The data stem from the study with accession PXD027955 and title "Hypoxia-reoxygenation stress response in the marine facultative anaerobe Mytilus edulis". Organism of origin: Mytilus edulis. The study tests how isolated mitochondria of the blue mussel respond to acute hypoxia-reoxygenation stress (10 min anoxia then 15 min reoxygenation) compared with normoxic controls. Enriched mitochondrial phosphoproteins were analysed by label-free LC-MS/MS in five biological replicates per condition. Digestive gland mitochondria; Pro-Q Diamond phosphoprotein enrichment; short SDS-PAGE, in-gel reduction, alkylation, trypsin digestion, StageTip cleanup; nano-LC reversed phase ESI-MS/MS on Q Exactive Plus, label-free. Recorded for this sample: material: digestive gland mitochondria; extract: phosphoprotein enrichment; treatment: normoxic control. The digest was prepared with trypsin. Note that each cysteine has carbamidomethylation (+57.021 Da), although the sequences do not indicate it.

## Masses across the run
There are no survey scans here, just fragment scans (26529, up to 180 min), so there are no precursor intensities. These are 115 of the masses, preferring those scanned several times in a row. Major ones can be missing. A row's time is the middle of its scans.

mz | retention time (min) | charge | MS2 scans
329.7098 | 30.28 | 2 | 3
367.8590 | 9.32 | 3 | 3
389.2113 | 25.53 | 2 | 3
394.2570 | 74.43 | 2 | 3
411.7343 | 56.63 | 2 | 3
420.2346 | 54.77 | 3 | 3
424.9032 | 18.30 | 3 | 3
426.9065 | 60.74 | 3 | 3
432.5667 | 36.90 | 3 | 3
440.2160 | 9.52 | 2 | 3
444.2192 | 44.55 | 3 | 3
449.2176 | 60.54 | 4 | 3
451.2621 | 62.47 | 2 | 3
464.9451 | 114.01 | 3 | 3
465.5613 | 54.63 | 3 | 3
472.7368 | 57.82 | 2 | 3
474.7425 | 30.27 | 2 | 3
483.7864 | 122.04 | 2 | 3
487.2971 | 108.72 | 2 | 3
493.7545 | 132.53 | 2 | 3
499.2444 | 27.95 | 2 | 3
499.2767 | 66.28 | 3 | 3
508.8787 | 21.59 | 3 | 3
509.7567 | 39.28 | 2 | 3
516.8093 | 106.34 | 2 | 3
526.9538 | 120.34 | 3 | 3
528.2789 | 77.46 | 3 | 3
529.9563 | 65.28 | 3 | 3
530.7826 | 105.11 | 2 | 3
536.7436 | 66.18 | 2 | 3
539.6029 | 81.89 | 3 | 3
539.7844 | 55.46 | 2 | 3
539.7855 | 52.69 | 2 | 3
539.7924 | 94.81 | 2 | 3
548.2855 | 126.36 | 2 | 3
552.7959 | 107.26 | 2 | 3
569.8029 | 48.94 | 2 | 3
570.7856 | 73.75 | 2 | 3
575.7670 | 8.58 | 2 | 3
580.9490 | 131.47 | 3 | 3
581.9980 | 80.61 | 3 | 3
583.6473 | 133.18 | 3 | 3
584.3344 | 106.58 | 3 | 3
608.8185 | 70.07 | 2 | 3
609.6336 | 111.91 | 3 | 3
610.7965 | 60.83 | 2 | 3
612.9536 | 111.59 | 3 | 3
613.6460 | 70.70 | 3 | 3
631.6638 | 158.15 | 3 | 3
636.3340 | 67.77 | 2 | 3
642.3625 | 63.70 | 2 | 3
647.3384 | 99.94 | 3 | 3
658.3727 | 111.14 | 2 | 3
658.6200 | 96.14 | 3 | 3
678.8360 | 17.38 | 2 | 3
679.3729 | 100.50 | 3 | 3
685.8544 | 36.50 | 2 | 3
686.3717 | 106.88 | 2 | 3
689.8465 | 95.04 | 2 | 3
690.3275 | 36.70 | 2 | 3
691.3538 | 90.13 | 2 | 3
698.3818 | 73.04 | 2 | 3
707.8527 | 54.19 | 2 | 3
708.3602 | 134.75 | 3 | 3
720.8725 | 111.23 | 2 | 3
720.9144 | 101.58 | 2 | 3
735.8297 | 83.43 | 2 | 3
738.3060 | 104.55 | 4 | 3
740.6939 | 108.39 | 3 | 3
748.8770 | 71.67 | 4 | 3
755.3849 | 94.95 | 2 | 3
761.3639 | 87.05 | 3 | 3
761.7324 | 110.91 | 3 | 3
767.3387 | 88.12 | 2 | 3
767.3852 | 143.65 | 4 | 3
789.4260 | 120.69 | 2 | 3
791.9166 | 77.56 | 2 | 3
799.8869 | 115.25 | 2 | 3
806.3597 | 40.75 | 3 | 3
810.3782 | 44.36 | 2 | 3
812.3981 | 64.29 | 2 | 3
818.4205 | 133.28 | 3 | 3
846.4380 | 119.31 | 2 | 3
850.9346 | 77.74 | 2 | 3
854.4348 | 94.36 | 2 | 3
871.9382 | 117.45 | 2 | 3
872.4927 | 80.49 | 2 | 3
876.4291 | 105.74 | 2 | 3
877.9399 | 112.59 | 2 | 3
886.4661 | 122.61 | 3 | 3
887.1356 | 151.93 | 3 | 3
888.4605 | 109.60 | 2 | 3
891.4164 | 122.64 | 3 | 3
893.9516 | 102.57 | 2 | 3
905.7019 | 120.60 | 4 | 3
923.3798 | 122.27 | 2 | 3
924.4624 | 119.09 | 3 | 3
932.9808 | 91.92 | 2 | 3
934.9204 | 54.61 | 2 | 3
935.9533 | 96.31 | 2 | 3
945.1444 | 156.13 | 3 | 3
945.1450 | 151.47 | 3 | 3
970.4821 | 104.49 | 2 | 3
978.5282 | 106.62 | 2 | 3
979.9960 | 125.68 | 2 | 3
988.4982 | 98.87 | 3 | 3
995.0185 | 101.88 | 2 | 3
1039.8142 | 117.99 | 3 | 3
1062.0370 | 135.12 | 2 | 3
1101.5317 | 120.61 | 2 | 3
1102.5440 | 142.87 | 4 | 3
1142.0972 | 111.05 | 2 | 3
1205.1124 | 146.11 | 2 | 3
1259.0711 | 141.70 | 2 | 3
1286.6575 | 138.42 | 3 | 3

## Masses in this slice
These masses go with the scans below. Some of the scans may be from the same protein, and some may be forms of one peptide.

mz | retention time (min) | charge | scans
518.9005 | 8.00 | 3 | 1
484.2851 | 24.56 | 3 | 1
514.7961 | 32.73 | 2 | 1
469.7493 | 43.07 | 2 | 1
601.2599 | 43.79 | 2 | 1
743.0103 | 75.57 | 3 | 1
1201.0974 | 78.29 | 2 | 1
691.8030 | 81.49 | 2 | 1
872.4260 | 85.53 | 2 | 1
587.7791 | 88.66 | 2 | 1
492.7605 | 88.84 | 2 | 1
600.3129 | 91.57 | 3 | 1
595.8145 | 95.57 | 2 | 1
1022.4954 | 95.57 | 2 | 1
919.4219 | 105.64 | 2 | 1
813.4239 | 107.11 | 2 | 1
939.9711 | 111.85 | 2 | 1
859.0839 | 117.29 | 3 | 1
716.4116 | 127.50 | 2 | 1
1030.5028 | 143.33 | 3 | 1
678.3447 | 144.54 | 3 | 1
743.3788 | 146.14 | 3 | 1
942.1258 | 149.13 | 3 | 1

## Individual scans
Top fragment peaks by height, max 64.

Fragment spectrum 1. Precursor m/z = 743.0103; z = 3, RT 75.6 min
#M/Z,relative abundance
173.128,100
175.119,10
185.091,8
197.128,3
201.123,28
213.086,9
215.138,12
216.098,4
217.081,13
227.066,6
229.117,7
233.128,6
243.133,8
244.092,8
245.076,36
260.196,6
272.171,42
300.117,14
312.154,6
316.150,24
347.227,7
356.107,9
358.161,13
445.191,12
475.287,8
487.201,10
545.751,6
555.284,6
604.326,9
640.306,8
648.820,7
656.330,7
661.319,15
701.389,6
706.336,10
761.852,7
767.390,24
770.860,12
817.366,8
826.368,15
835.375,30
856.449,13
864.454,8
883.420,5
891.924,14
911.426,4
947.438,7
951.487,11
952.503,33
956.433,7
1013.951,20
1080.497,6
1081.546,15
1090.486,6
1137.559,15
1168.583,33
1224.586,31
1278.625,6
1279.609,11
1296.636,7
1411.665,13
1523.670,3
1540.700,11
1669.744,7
ID: SLDEIEEDQSEGKYEQSLK, high
Fragment matches: y2 +LK 260.196 | y3 +S 347.227 | y4 +Q 475.287 | y5 +E 604.326 | y6 +Y 767.390 | y8 +GK 952.503 | y9 +E 1081.546 | y10 +S 1168.583 | y11 +Q 1296.636 | y11++ 648.820 | y12 +D 1411.665 | y12++ 706.336 | y13 +E 1540.700 | y13++ 770.860 | y14 +E 1669.744 | y14++ 835.375 | y15++ +I 891.924 | y16++ +E 956.433 | y17++ +D 1013.951 | b2 +SL 201.123 | b3 +D 316.150 | b4 +E 445.191 | y11-H2O 1278.625 | y11-NH3 1279.609 | y11-NH3++ 640.306 | y13-NH3 1523.670 | y13-H2O++ 761.852 | y14-H2O++ 826.368 | y16-H2O++ 947.438 | a2 173.128 | int(EI-CO) 215.138 | int(QS) 216.098 | int(SE) 217.081 | int(DE-H2O) 227.066 | int(LD) 229.117 | int(EI) 243.133 | int(DQ) 244.092 | int(DE) 245.076 | int(LDE) 358.161 | int(DEIE) 487.201

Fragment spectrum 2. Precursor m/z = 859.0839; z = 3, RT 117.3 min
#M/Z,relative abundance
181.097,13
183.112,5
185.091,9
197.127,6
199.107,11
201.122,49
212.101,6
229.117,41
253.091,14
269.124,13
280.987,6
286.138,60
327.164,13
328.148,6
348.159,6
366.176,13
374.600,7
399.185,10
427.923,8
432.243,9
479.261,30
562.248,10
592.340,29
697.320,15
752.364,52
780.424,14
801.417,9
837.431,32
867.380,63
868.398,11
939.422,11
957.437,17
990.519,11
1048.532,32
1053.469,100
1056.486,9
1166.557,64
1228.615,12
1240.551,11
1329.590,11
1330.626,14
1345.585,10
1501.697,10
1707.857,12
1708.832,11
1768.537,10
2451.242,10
ID: HDILLTSGPNPTYLWDNSGVGYR, fairly high
Fragment matches: y7 752.364 | y8 +D 867.380 | y9 +W 1053.469 | y10 +L 1166.557 | y11 +Y 1329.590 | b2 +HD 253.091 | b3 +I 366.176 | b4 +L 479.261 | b5 +L 592.340 | b7 +TS 780.424 | b8 +G 837.431 | b10 +PN 1048.532 | b15 1708.832 | b3-H2O 348.159 | b12-H2O 1228.615 | int(PT-H2O) 181.097 | int(PT) 199.107 | int(DI-CO) 201.122 | int(PN) 212.101 | int(DI) 229.117 | int(GPN) 269.124

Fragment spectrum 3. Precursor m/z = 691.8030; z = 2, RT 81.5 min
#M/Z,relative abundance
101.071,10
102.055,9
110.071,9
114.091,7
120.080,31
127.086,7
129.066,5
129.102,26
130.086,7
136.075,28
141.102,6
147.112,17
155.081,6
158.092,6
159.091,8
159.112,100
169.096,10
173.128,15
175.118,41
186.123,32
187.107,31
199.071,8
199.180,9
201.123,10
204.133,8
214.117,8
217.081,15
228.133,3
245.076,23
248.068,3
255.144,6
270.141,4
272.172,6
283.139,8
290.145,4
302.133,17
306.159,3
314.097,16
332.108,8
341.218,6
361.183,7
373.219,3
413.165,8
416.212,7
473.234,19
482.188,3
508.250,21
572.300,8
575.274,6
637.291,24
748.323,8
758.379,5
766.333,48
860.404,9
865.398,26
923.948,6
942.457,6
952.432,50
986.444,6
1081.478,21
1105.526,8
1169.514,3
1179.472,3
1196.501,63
ID: SVDESVEEFADR, fairly high
Fragment matches: y1 +R 175.118 | y2 +D 290.145 | y3 +A 361.183 | y4 +F 508.250 | y5 +E 637.291 | y6 +E 766.333 | y7 +V 865.398 | y8 +S 952.432 | y9 +E 1081.478 | y10 +D 1196.501 | b2 +SV 187.107 | b3 +D 302.133 | y1-NH3 158.092 | y6-H2O 748.323 | y10-NH3 1179.472 | b2-H2O 169.096 | b4-H2O 413.165 | a2 159.112 | int(ES-H2O) 199.071 | int(ES) 217.081 | int(DE) 245.076 | int(DES-H2O) 314.097 | int(DES) 332.108 | immonium E 102.055 | immonium F 120.080

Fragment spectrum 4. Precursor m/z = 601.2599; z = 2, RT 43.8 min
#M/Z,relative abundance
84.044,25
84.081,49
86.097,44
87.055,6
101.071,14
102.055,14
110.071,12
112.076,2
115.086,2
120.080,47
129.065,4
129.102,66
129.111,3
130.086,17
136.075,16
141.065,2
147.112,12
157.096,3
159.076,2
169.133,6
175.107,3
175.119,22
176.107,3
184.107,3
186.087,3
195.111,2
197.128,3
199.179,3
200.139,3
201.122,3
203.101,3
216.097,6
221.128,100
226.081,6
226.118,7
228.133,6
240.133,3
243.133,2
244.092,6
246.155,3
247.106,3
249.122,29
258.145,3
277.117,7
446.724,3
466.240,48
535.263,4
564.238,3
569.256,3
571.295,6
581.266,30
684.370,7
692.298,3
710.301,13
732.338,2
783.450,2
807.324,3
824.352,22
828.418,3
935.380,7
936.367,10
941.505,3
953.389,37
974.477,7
ID: TFENEN[Deamidated]GYAR, high
Fragment matches: y1 +R 175.119 | y2 +A 246.155 | y4 +GY 466.240 | y5 +N[Deamidated] 581.266 | y6 +E 710.301 | y7 +N 824.352 | y8 +E 953.389 | b2 +TF 249.122 | y5-NH3 564.238 | y6-H2O 692.298 | y7-NH3 807.324 | y8-H2O 935.380 | y8-NH3 936.367 | a2 221.128 | int(EN-CO) 216.097 | int(EN-H2O) 226.081 | int(EN) 244.092 | int(FE) 277.117 | immonium E-H2O 84.044 | immonium N 87.055 | immonium E 102.055 | immonium F 120.080 | immonium R 129.111 | immonium Y 136.075

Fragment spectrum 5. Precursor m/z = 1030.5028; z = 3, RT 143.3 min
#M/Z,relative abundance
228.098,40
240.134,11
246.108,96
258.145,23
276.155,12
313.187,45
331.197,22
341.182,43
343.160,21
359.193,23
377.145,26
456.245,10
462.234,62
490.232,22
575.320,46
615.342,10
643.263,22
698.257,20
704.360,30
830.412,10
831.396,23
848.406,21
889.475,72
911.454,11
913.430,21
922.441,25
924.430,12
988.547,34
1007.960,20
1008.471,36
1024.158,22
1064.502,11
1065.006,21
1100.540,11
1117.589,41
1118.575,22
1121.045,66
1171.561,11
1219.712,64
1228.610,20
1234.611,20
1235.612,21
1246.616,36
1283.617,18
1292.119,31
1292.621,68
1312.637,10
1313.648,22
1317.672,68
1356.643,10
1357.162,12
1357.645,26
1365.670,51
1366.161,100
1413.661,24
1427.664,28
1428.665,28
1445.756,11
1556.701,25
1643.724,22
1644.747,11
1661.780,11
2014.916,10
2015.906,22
ID: none found

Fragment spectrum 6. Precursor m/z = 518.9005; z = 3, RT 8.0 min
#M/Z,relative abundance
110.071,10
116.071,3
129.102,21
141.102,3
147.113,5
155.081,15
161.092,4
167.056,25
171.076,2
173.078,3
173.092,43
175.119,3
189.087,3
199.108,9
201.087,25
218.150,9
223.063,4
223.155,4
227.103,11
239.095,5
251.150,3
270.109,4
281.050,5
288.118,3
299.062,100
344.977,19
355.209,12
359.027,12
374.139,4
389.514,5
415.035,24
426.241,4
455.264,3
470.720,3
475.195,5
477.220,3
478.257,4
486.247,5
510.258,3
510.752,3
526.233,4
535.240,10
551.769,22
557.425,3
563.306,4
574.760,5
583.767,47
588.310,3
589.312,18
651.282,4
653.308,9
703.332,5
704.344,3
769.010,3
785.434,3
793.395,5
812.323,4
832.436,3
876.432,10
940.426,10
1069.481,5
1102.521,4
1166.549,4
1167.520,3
ID: AESTPEM[Oxidation]TEHAHAK, high
Fragment matches: y1 +K 147.113 | y2 +A 218.150 | y3 +H 355.209 | y5 +HA 563.306 | y7 +TE 793.395 | y8 +M[Oxidation] 940.426 | y8++ 470.720 | y9 +E 1069.481 | y9++ 535.240 | y10++ +P 583.767 | b2 +AE 201.087 | b3 +S 288.118 | y1-H2O 129.102 | y8-CH4SO 876.432 | y9-H2O++ 526.233 | y10-CH4SO++ 551.769 | y10-H2O++ 574.760 | b3-H2O 270.109 | a2 173.092 | int(PEM[Oxidation]) 374.139 | immonium H 110.071

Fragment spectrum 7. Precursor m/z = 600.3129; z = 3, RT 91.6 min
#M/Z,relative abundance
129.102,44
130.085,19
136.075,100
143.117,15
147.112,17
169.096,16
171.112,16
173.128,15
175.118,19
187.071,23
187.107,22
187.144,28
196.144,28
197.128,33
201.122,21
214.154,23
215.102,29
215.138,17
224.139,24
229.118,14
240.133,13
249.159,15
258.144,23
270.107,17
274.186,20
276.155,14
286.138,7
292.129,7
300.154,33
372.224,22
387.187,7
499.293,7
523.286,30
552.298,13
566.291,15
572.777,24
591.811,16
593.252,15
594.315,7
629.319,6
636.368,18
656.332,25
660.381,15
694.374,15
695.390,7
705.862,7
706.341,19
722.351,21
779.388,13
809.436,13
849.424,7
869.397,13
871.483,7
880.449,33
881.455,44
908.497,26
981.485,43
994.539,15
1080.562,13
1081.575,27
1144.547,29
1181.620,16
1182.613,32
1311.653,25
ID: QLLGELYGDKEYLEK with an M+1 precursor, high
Fragment matches: y1 +K 147.112 | y2 +E 276.155 | y4 +YL 552.298 | y6 +KE 809.436 | y8 +GD 981.485 | y9 +Y 1144.547 | y9++ 572.777 | y10++ +L 629.319 | y12++ +GE 722.351 | y1-H2O 129.102 | y1-NH3 130.085 | y2-H2O 258.144 | b2-H2O 224.139 | b5-H2O 523.286 | b6-H2O 636.368 | a2 214.154 | int(LGE) 300.154 | immonium Y 136.075

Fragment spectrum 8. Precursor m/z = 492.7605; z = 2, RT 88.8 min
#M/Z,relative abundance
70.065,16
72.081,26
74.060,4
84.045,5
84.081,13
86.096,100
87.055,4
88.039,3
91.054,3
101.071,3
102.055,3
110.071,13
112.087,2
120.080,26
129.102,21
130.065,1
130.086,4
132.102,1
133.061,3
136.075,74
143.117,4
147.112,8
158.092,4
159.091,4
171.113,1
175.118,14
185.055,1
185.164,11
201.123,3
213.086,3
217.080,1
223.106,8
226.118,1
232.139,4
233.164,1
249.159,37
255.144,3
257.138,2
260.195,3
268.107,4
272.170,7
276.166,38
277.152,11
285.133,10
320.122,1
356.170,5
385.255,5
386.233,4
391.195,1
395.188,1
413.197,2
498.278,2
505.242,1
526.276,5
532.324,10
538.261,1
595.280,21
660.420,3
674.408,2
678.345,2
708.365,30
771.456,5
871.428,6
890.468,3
ID: LYLGFDTR, high
Fragment matches: y1 +R 175.118 | y2 +T 276.166 | y3 +D 391.195 | y4 +F 538.261 | y5 +G 595.280 | y6 +L 708.365 | y7 +Y 871.428 | b2 +LY 277.152 | y1-NH3 158.092 | a2 249.159 | int(LG-CO) 143.117 | int(LG) 171.113 | int(DT) 217.080 | int(GFD) 320.122 | immonium T 74.060 | immonium L/I 86.096 | immonium D 88.039 | immonium R-NH3 112.087 | immonium F 120.080 | immonium Y 136.075

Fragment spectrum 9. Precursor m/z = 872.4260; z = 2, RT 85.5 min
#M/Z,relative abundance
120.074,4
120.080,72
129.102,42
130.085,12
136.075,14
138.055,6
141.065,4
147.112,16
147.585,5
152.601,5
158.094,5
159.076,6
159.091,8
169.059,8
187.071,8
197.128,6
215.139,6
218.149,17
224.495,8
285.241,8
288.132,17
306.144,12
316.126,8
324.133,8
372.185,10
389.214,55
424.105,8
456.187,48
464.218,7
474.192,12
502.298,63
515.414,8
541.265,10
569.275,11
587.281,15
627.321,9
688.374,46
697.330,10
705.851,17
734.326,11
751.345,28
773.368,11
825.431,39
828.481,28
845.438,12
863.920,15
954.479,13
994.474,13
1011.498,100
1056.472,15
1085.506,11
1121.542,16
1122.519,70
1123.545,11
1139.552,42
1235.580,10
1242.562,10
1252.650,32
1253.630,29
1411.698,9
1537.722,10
ID: EGFGTLQGEHWLGNAK, high
Fragment matches: y1 +K 147.112 | y2 +A 218.149 | y4 +GN 389.214 | y5 +L 502.298 | y6 +W 688.374 | y7 +H 825.431 | y8 +E 954.479 | y9 +G 1011.498 | y10 +Q 1139.552 | y11 +L 1252.650 | y13++ +GT 705.851 | b2 +EG 187.071 | b10 1056.472 | b11 +W 1242.562 | y1-H2O 129.102 | y1-NH3 130.085 | y4-NH3 372.185 | y9-NH3 994.474 | y10-H2O 1121.542 | y10-NH3 1122.519 | b2-H2O 169.059 | b3-H2O 316.126 | b5-H2O 474.192 | b6-H2O 587.281 | a2 159.076 | a3 306.144 | prec-NH3++ 863.920 | int(TL-H2O) 197.128 | int(TL) 215.139 | immonium F 120.080 | immonium W 159.091

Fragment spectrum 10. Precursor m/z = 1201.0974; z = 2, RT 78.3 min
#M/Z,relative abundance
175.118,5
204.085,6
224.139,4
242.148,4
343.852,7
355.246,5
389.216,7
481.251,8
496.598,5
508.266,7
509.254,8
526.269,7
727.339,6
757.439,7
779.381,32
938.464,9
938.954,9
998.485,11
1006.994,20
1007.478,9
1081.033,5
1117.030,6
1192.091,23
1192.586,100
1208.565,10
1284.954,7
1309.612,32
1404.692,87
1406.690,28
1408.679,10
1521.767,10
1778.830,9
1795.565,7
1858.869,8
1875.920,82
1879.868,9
ID: QLFHPEQLVTGKEDAANNYAR, fairly high
Fragment matches: y1 +R 175.118 | y7 779.381 | y11 1208.565 | y12 +T 1309.612 | y13 +V 1408.679 | y14 +L 1521.767 | y17 +PEQ 1875.920 | y17++ 938.464 | y18++ +H 1006.994 | b2 +QL 242.148 | b3 +F 389.216 | y18-NH3++ 998.485 | b2-H2O 224.139 | b4-H2O 508.266 | b4-NH3 509.254 | prec-H2O++ 1192.091 | prec-NH3++ 1192.586

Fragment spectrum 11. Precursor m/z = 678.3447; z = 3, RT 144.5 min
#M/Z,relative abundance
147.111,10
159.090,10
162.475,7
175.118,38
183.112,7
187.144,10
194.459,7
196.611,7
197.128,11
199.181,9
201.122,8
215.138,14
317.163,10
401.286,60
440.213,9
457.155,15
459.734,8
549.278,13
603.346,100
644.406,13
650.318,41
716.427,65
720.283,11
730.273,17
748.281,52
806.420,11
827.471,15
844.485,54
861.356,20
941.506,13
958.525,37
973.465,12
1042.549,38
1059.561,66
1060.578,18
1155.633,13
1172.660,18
ID: LCDETEILTNQLSDLIR, high
Fragment matches: y1 +R 175.118 | y3 +LI 401.286 | y5 +SD 603.346 | y6 +L 716.427 | y7 +Q 844.485 | y8 +N 958.525 | y10 +LT 1172.660 | b6 748.281 | b7 +I 861.356 | y8-NH3 941.506 | y9-NH3 1042.549 | y10-NH3 1155.633 | b6-H2O 730.273 | a6 720.283 | int(LS-H2O) 183.112 | int(LT-CO) 187.144 | int(LT-H2O) 197.128 | int(LS) 201.122 | int(LT) 215.138

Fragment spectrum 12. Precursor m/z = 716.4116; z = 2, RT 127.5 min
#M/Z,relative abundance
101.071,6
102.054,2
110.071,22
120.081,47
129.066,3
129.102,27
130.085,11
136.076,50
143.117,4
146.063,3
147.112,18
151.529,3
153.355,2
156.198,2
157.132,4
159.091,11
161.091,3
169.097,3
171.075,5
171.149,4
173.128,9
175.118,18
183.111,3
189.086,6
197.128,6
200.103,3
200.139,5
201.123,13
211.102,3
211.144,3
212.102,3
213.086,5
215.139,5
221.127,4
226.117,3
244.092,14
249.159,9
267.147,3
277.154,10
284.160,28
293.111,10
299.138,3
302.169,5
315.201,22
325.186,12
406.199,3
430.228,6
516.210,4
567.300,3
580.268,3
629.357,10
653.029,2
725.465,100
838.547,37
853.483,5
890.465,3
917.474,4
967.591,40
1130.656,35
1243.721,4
ID: TSLYEIPNLILR, high
Fragment matches: y1 +R 175.118 | y6 725.465 | y7 +I 838.547 | y8 +E 967.591 | y9 +Y 1130.656 | b2 +TS 189.086 | b3 +L 302.169 | b2-H2O 171.075 | b3-H2O 284.160 | a2 161.091 | int(SL-CO) 173.128 | int(SL-H2O) 183.111 | int(SL) 201.123 | int(IP) 211.144 | int(PN) 212.102 | int(LY-CO) 249.159 | int(LY) 277.154 | int(YE) 293.111 | int(IPN) 325.186 | immonium E 102.054 | immonium Y 136.076

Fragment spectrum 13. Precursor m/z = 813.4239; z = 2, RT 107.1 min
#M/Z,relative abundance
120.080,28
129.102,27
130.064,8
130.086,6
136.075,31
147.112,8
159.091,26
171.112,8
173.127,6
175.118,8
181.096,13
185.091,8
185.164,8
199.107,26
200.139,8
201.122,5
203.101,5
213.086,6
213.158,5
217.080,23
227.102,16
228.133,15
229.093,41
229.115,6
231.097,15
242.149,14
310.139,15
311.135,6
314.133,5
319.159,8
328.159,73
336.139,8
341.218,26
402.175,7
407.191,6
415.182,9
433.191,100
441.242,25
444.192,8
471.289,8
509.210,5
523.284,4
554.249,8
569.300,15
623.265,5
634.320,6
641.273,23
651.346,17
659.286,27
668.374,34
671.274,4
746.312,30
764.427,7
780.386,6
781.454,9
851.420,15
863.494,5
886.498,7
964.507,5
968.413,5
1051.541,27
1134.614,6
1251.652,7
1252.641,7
ID: NNVIQVIVSPEPTES, high
Fragment matches: y3 +TES 336.139 | y4 +P 433.191 | y6 +PE 659.286 | y7 +S 746.312 | b2 +NN 229.093 | b3 +V 328.159 | b4 +I 441.242 | b5 +Q 569.300 | b6 +V 668.374 | b7 +I 781.454 | y2-H2O 217.080 | y4-H2O 415.182 | y6-H2O 641.273 | b3-NH3 311.135 | b6-NH3 651.346 | b7-NH3 764.427 | b8-NH3 863.494 | int(PT-CO) 171.112 | int(PT-H2O) 181.096 | int(SP) 185.091 | int(VI-CO) 185.164 | int(PT) 199.107 | int(QV-CO) 200.139 | int(TE-CO) 203.101 | int(TE-H2O) 213.086 | int(VI) 213.158 | int(PE) 227.102 | int(QV) 228.133 | int(TE) 231.097 | int(IQ) 242.149 | int(SPE) 314.133 | int(VIQ) 341.218

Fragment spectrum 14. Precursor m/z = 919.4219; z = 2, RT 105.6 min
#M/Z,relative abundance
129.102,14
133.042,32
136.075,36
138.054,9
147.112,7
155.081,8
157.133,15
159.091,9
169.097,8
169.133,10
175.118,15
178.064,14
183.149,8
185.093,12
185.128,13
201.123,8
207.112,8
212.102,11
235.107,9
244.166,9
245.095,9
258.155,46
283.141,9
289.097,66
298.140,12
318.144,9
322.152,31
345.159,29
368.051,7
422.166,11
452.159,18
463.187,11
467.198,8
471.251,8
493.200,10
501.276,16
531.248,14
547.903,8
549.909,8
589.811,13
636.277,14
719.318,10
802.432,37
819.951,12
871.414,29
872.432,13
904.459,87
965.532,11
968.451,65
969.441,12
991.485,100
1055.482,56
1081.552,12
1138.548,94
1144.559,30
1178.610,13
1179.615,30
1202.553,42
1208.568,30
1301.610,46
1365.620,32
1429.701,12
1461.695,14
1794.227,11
ID: ALCQYFSPYLSADM[Oxidation]R, fairly high
Fragment matches: y1 +R 175.118 | y2 +M[Oxidation] 322.152 | y7 871.414 | y8 +P 968.451 | y9 +S 1055.482 | y10 +F 1202.553 | y11 +Y 1365.620 | b2 +AL 185.128 | b3 +C 345.159 | b5 +QY 636.277 | y2-CH4SO 258.155 | y5-CH4SO 531.248 | y9-CH4SO 991.485 | y10-CH4SO 1138.548 | y11-CH4SO 1301.610 | a2 157.133 | int(CQY) 452.159 | immonium C(cam) 133.042 | immonium Y 136.075

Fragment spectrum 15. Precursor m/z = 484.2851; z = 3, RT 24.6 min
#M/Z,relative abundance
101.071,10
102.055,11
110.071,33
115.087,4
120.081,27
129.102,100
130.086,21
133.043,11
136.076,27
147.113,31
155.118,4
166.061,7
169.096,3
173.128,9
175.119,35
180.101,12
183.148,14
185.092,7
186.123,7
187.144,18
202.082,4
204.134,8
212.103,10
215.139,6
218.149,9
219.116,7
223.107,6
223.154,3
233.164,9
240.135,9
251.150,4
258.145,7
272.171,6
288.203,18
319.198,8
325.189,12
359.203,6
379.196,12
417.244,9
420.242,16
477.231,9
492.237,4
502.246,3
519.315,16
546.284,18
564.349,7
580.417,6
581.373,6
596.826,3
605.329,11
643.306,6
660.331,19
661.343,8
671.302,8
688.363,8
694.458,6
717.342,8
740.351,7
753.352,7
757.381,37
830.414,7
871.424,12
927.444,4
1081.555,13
ID: IKKPINPNEEIR, high
Fragment matches: y1 +R 175.119 | y2 +I 288.203 | y3 +E 417.244 | y4 +E 546.284 | y5 +N 660.331 | y6 +P 757.381 | y6++ 379.196 | y7 +N 871.424 | y9 +PI 1081.555 | y10++ +K 605.329 | b5 580.417 | b6 +N 694.458 | y5-NH3 643.306 | y6-NH3 740.351 | y10-NH3++ 596.826 | int(PIN) 325.189 | immonium E 102.055

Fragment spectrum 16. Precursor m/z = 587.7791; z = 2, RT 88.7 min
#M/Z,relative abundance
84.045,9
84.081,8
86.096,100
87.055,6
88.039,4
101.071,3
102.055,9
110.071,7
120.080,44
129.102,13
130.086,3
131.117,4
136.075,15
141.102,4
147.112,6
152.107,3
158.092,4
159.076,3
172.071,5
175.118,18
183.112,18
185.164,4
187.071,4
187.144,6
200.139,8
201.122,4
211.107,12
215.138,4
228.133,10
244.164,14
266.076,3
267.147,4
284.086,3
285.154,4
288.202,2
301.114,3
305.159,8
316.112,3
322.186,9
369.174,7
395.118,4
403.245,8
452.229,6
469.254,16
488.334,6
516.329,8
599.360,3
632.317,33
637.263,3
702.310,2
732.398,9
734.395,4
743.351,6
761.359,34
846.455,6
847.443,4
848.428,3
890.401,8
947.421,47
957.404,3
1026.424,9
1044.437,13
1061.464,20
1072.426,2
ID: LNGEEYFFR, high
Fragment matches: y1 +R 175.118 | y2 +F 322.186 | y3 +F 469.254 | y4 +Y 632.317 | y5 +E 761.359 | y6 +E 890.401 | y7 +G 947.421 | y8 +N 1061.464 | b2 +LN 228.133 | b3 +G 285.154 | y1-NH3 158.092 | y2-NH3 305.159 | y3-NH3 452.229 | y5-H2O 743.351 | y8-NH3 1044.437 | b2-NH3 211.107 | b3-H2O 267.147 | a2 200.139 | int(GE-CO) 159.076 | int(NG) 172.071 | int(GE) 187.071 | int(NGE) 301.114 | int(GEE) 316.112 | immonium E-H2O 84.045 | immonium L/I 86.096 | immonium N 87.055 | immonium E 102.055 | immonium F 120.080 | immonium Y 136.075
Likely interfering peptide: RVFITDNFEDMM[Oxidation]PK (3+), giving y1 147.112 | y2 244.164 | b3 403.245 | b4 516.329 | y5 637.263 | b6 732.398

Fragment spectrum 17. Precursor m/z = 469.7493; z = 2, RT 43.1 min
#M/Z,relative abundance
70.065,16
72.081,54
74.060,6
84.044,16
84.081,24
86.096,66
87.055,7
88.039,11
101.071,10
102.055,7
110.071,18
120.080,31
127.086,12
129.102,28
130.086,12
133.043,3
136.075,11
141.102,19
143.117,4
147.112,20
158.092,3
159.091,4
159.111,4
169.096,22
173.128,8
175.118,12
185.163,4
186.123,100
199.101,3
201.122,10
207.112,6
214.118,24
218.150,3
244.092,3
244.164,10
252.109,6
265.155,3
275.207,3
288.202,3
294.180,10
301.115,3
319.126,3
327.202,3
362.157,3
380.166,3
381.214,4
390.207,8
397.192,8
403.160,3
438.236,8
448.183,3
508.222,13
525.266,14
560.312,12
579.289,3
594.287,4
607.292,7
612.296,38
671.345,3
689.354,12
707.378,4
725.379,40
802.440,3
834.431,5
ID: NVISSGSFK, high
Fragment matches: y1 +K 147.112 | y2 +F 294.180 | y3 +S 381.214 | y4 +G 438.236 | y5 +S 525.266 | y6 +S 612.296 | y7 +I 725.379 | b2 +NV 214.118 | b3 +I 327.202 | y1-H2O 129.102 | y1-NH3 130.086 | y6-H2O 594.287 | a1 87.055 | a2 186.123 | int(IS-CO) 173.128 | int(IS) 201.122 | int(SSGS) 319.126 | immonium V 72.081 | immonium K-NH3 84.081 | immonium L/I 86.096 | immonium F 120.080

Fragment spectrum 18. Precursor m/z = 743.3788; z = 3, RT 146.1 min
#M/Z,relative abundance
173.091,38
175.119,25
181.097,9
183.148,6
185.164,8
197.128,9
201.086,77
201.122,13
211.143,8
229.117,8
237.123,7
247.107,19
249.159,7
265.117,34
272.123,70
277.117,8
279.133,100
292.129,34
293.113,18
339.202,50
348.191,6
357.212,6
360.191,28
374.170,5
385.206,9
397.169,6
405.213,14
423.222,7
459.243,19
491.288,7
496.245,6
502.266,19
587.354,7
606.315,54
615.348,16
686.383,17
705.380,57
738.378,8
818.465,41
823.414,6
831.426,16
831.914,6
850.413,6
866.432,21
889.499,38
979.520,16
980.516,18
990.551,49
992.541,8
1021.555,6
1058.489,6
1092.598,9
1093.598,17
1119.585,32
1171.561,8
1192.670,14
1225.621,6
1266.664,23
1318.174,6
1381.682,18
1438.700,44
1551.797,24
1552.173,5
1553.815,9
ID: AEALYQLGDFETALVFFHR with an M+1 precursor, high
Fragment matches: y1 +R 175.119 | y3 +FH 459.243 | y4 +F 606.315 | y5 +V 705.380 | y6 +L 818.465 | y7 +A 889.499 | y8 +T 990.551 | y9 +E 1119.585 | y10 +F 1266.664 | y11 +D 1381.682 | y12 +G 1438.700 | y13 +L 1551.797 | b2 +AE 201.086 | b3 +A 272.123 | b4 +L 385.206 | y14-H2O++ 831.426 | y14-NH3++ 831.914 | a2 173.091 | a4 357.212 | int(FE) 277.117 | int(YQ) 292.129 | int(ALY) 348.191 | int(LYQ) 405.213

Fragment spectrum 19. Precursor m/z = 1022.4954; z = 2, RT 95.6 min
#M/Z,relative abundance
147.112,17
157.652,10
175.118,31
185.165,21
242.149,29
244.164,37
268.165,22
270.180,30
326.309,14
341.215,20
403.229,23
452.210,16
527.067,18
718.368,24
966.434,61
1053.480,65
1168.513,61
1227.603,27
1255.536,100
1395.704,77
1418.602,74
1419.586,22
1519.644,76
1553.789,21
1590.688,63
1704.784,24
ID: LVGALATYSDSPTYSDLDR, high
Fragment matches: y1 +R 175.118 | y3 +LD 403.229 | y9 1053.480 | y10 +D 1168.513 | y11 +S 1255.536 | y12 +Y 1418.602 | y13 +T 1519.644 | y14 +A 1590.688 | b3 +LVG 270.180 | b4 +A 341.215 | a2 185.165 | int(GAL) 242.149

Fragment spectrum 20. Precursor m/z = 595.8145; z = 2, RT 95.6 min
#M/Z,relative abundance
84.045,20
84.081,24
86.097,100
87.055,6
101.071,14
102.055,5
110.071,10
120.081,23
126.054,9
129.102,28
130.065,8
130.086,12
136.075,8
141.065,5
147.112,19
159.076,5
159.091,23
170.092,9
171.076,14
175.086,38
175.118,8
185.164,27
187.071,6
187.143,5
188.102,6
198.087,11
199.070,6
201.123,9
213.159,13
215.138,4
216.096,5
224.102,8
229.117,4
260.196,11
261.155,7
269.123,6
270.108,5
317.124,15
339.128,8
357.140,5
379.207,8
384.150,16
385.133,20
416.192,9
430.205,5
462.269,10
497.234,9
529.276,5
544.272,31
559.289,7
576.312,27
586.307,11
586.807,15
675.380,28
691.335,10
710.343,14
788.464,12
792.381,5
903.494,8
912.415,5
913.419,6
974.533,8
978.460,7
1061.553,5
ID: LVWTFPGENK, high
Fragment matches: y1 +K 147.112 | y2 +N 261.155 | y5 +PGE 544.272 | y6 +F 691.335 | y7 +T 792.381 | y8 +W 978.460 | b2 +LV 213.159 | y1-H2O 129.102 | y1-NH3 130.086 | a2 185.164 | prec-H2O++ 586.807 | immonium E-H2O 84.045 | immonium K-NH3 84.081 | immonium L/I 86.097 | immonium N 87.055 | immonium E 102.055 | immonium F 120.081 | immonium W 159.091

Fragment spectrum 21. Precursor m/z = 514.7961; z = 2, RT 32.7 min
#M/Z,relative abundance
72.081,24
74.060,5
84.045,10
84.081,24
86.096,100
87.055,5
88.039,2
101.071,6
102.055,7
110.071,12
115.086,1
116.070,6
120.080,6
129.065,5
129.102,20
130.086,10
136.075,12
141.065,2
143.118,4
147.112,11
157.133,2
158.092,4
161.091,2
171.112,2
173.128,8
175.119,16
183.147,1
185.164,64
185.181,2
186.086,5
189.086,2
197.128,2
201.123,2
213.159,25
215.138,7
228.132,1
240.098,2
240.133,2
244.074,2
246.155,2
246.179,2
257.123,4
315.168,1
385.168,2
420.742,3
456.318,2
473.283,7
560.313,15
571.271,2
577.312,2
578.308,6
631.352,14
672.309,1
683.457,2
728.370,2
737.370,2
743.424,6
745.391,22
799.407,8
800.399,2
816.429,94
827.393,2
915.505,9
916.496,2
ID: IVANASNIAR, high
Fragment matches: y1 +R 175.119 | y2 +A 246.155 | y4 +NI 473.283 | y5 +S 560.313 | y6 +A 631.352 | y7 +N 745.391 | y8 +A 816.429 | y9 +V 915.505 | b2 +IV 213.159 | y1-NH3 158.092 | y7-NH3 728.370 | y8-NH3 799.407 | a2 185.164 | int(VA-CO) 143.118 | int(VA) 171.112 | int(AN) 186.086 | int(NI) 228.132 | int(ANA) 257.123 | int(SNI) 315.168 | immonium V 72.081 | immonium L/I 86.096 | immonium N 87.055

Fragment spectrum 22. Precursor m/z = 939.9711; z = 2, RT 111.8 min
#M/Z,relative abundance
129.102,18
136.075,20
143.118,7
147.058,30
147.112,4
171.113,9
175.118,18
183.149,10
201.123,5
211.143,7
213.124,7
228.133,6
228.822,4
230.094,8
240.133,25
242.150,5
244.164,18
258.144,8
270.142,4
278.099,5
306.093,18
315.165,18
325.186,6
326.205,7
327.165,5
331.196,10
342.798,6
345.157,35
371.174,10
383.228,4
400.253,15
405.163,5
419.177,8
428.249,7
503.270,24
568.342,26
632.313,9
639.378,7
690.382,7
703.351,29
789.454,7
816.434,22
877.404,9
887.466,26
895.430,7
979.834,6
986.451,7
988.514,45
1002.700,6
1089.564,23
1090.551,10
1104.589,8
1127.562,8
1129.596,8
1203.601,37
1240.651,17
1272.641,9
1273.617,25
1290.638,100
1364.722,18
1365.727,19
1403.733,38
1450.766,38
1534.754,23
ID: ALCMLSNTTAIAEAWAR, fairly high
Fragment matches: y1 +R 175.118 | y4 +AWA 503.270 | y5 +E 632.313 | y6 +A 703.351 | y7 +I 816.434 | y8 +A 887.466 | y9 +T 988.514 | y10 +T 1089.564 | y11 +N 1203.601 | y12 +S 1290.638 | y13 +L 1403.733 | y14 +M 1534.754 | b3 +ALC 345.157 | y12-H2O 1272.641 | y12-NH3 1273.617 | y16-H2O++ 895.430 | int(LS) 201.123 | int(LSN) 315.165 | int(LCM) 405.163

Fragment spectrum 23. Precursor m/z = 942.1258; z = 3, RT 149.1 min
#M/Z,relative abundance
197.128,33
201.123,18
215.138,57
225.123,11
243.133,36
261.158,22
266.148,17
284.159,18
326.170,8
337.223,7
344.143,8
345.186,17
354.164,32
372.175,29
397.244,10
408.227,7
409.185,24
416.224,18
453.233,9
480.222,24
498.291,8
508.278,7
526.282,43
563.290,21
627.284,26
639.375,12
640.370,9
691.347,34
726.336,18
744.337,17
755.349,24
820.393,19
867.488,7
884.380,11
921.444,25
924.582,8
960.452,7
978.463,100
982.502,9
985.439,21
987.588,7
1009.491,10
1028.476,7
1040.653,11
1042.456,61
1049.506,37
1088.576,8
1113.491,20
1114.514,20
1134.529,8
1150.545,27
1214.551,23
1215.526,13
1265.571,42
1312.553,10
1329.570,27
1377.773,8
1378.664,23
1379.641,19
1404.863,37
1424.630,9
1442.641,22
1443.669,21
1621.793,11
ID: EIEVDSAPSVLEILDTAGTEQFASM[Oxidation]R, high
Fragment matches: y3 +SM[Oxidation]R 409.185 | y4 +A 480.222 | y5 +F 627.284 | y6 +Q 755.349 | y7 +E 884.380 | y8 +T 985.439 | y9 +G 1042.456 | y10 +A 1113.491 | y11 +T 1214.551 | y12 +D 1329.570 | y13 +L 1442.641 | b2 +EI 243.133 | b3 +E 372.175 | b7 744.337 | y3-CH4SO 345.186 | y4-CH4SO 416.224 | y5-CH4SO 563.290 | y6-CH4SO 691.347 | y7-CH4SO 820.393 | y8-CH4SO 921.444 | y9-CH4SO 978.463 | y11-CH4SO 1150.545 | y12-CH4SO 1265.571 | y12-NH3 1312.553 | y13-H2O 1424.630 | b2-H2O 225.123 | b3-H2O 354.164 | b4-H2O 453.233 | b7-H2O 726.336 | b10-H2O 1009.491 | a2 215.138 | int(PSV-H2O) 266.148 | int(PSV) 284.159 | int(EVD) 344.143 | int(PSVL) 397.244 | int(PSVLE) 526.282

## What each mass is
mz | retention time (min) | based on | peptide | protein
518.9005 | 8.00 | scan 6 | AESTPEM[Oxidation]TEHAHAK | GPS1 (A0A8S3TL95)
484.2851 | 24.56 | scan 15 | IKKPINPNEEIR | TGM1 (A0A8S3RWN7)
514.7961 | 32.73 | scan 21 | IVANASNIAR | Vinculin (A0A8S3SQS6)
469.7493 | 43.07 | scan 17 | NVISSGSFK | GPS1 (A0A8S3TL95)
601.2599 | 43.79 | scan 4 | TFENEN[Deamidated]GYAR | Fibrinogen-related protein 2 (E7CIB4)
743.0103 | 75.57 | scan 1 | SLDEIEEDQSEGKYEQSLK | Outer dynein arm-docking complex subunit 4 (A0A8S3RVX5)
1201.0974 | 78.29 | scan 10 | QLFHPEQLVTGKEDAANNYAR | Tubulin alpha chain (A0A8S3TAK1)
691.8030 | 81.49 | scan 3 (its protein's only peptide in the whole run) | SVDESVEEFADR | AUP1 (A0A8S3TNL4) (rests on one peptide)
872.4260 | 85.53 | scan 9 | EGFGTLQGEHWLGNAK | Fibrinogen-related protein 2 (E7CIB4)
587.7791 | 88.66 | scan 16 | LNGEEYFFR | Fibrinogen-related protein 2 (E7CIB4)
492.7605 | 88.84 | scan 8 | LYLGFDTR | TGM1 (A0A8S3RWN7)
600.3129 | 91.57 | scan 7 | QLLGELYGDKEYLEK with an M+1 precursor | Outer dynein arm-docking complex subunit 4 (A0A8S3RVX5)
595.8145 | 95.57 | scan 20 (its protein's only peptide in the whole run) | LVWTFPGENK | chitin synthase (A0A8S3QJA1) (rests on one peptide)
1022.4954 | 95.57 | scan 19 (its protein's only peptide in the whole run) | LVGALATYSDSPTYSDLDR | Beta-1,4-galactosyltransferase (A0A8S3U1S6) (rests on one peptide)
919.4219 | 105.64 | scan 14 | ALCQYFSPYLSADM[Oxidation]R | GPS1 (A0A8S3TL95)
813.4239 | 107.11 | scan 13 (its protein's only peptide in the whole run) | NNVIQVIVSPEPTES | Ubiquitin domain-containing protein 1,Ubiquitin domain-containing protein 2 (A0A8S3V4E0) (rests on one peptide)
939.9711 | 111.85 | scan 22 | ALCMLSNTTAIAEAWAR | Tubulin alpha chain (A0A8S3TAK1)
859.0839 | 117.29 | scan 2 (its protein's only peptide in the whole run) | HDILLTSGPNPTYLWDNSGVGYR | Uncharacterized protein (A0A8S3UZC5) (rests on one peptide)
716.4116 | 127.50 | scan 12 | TSLYEIPNLILR | TGM1 (A0A8S3RWN7)
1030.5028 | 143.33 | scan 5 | unlabelled | -
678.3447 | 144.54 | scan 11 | LCDETEILTNQLSDLIR | Vinculin (A0A8S3SQS6)
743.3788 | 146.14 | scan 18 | AEALYQLGDFETALVFFHR with an M+1 precursor | Outer dynein arm-docking complex subunit 4 (A0A8S3RVX5)
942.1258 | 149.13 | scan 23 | EIEVDSAPSVLEILDTAGTEQFASM[Oxidation]R | small monomeric GTPase (A0A8S3VAR1)

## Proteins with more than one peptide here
- Scans 1, 7 and 18: 3 peptides of Outer dynein arm-docking complex subunit 4 (MEDL_26911, A0A8S3RVX5). These scans cover residues 91-109, 238-252 and 322-340 of its 798 residues.
- Scans 4, 9 and 16: 3 peptides of Fibrinogen-related protein 2 (E7CIB4). These scans cover residues 75-83, 90-105 and 123-132 of its 241 residues.
- Scans 6, 14 and 17: 3 peptides of GPS1 (MEDL_44002, A0A8S3TL95). These scans cover residues 231-244, 314-322 and 378-392 of its 496 residues.
- Scans 8, 12 and 15: 3 peptides of TGM1 (MEDL_25319, A0A8S3RWN7). These scans cover residues 29-40, 388-395 and 643-654 of its 696 residues.
- Scans 10 and 22: 2 peptides of Tubulin alpha chain (MEDL_40652, A0A8S3TAK1). These scans cover residues 85-105 and 374-390 of its 451 residues.
- Scans 11 and 21: 2 peptides of Vinculin (MEDL_36897, A0A8S3SQS6). These scans cover residues 173-189 and 379-388 of its 709 residues.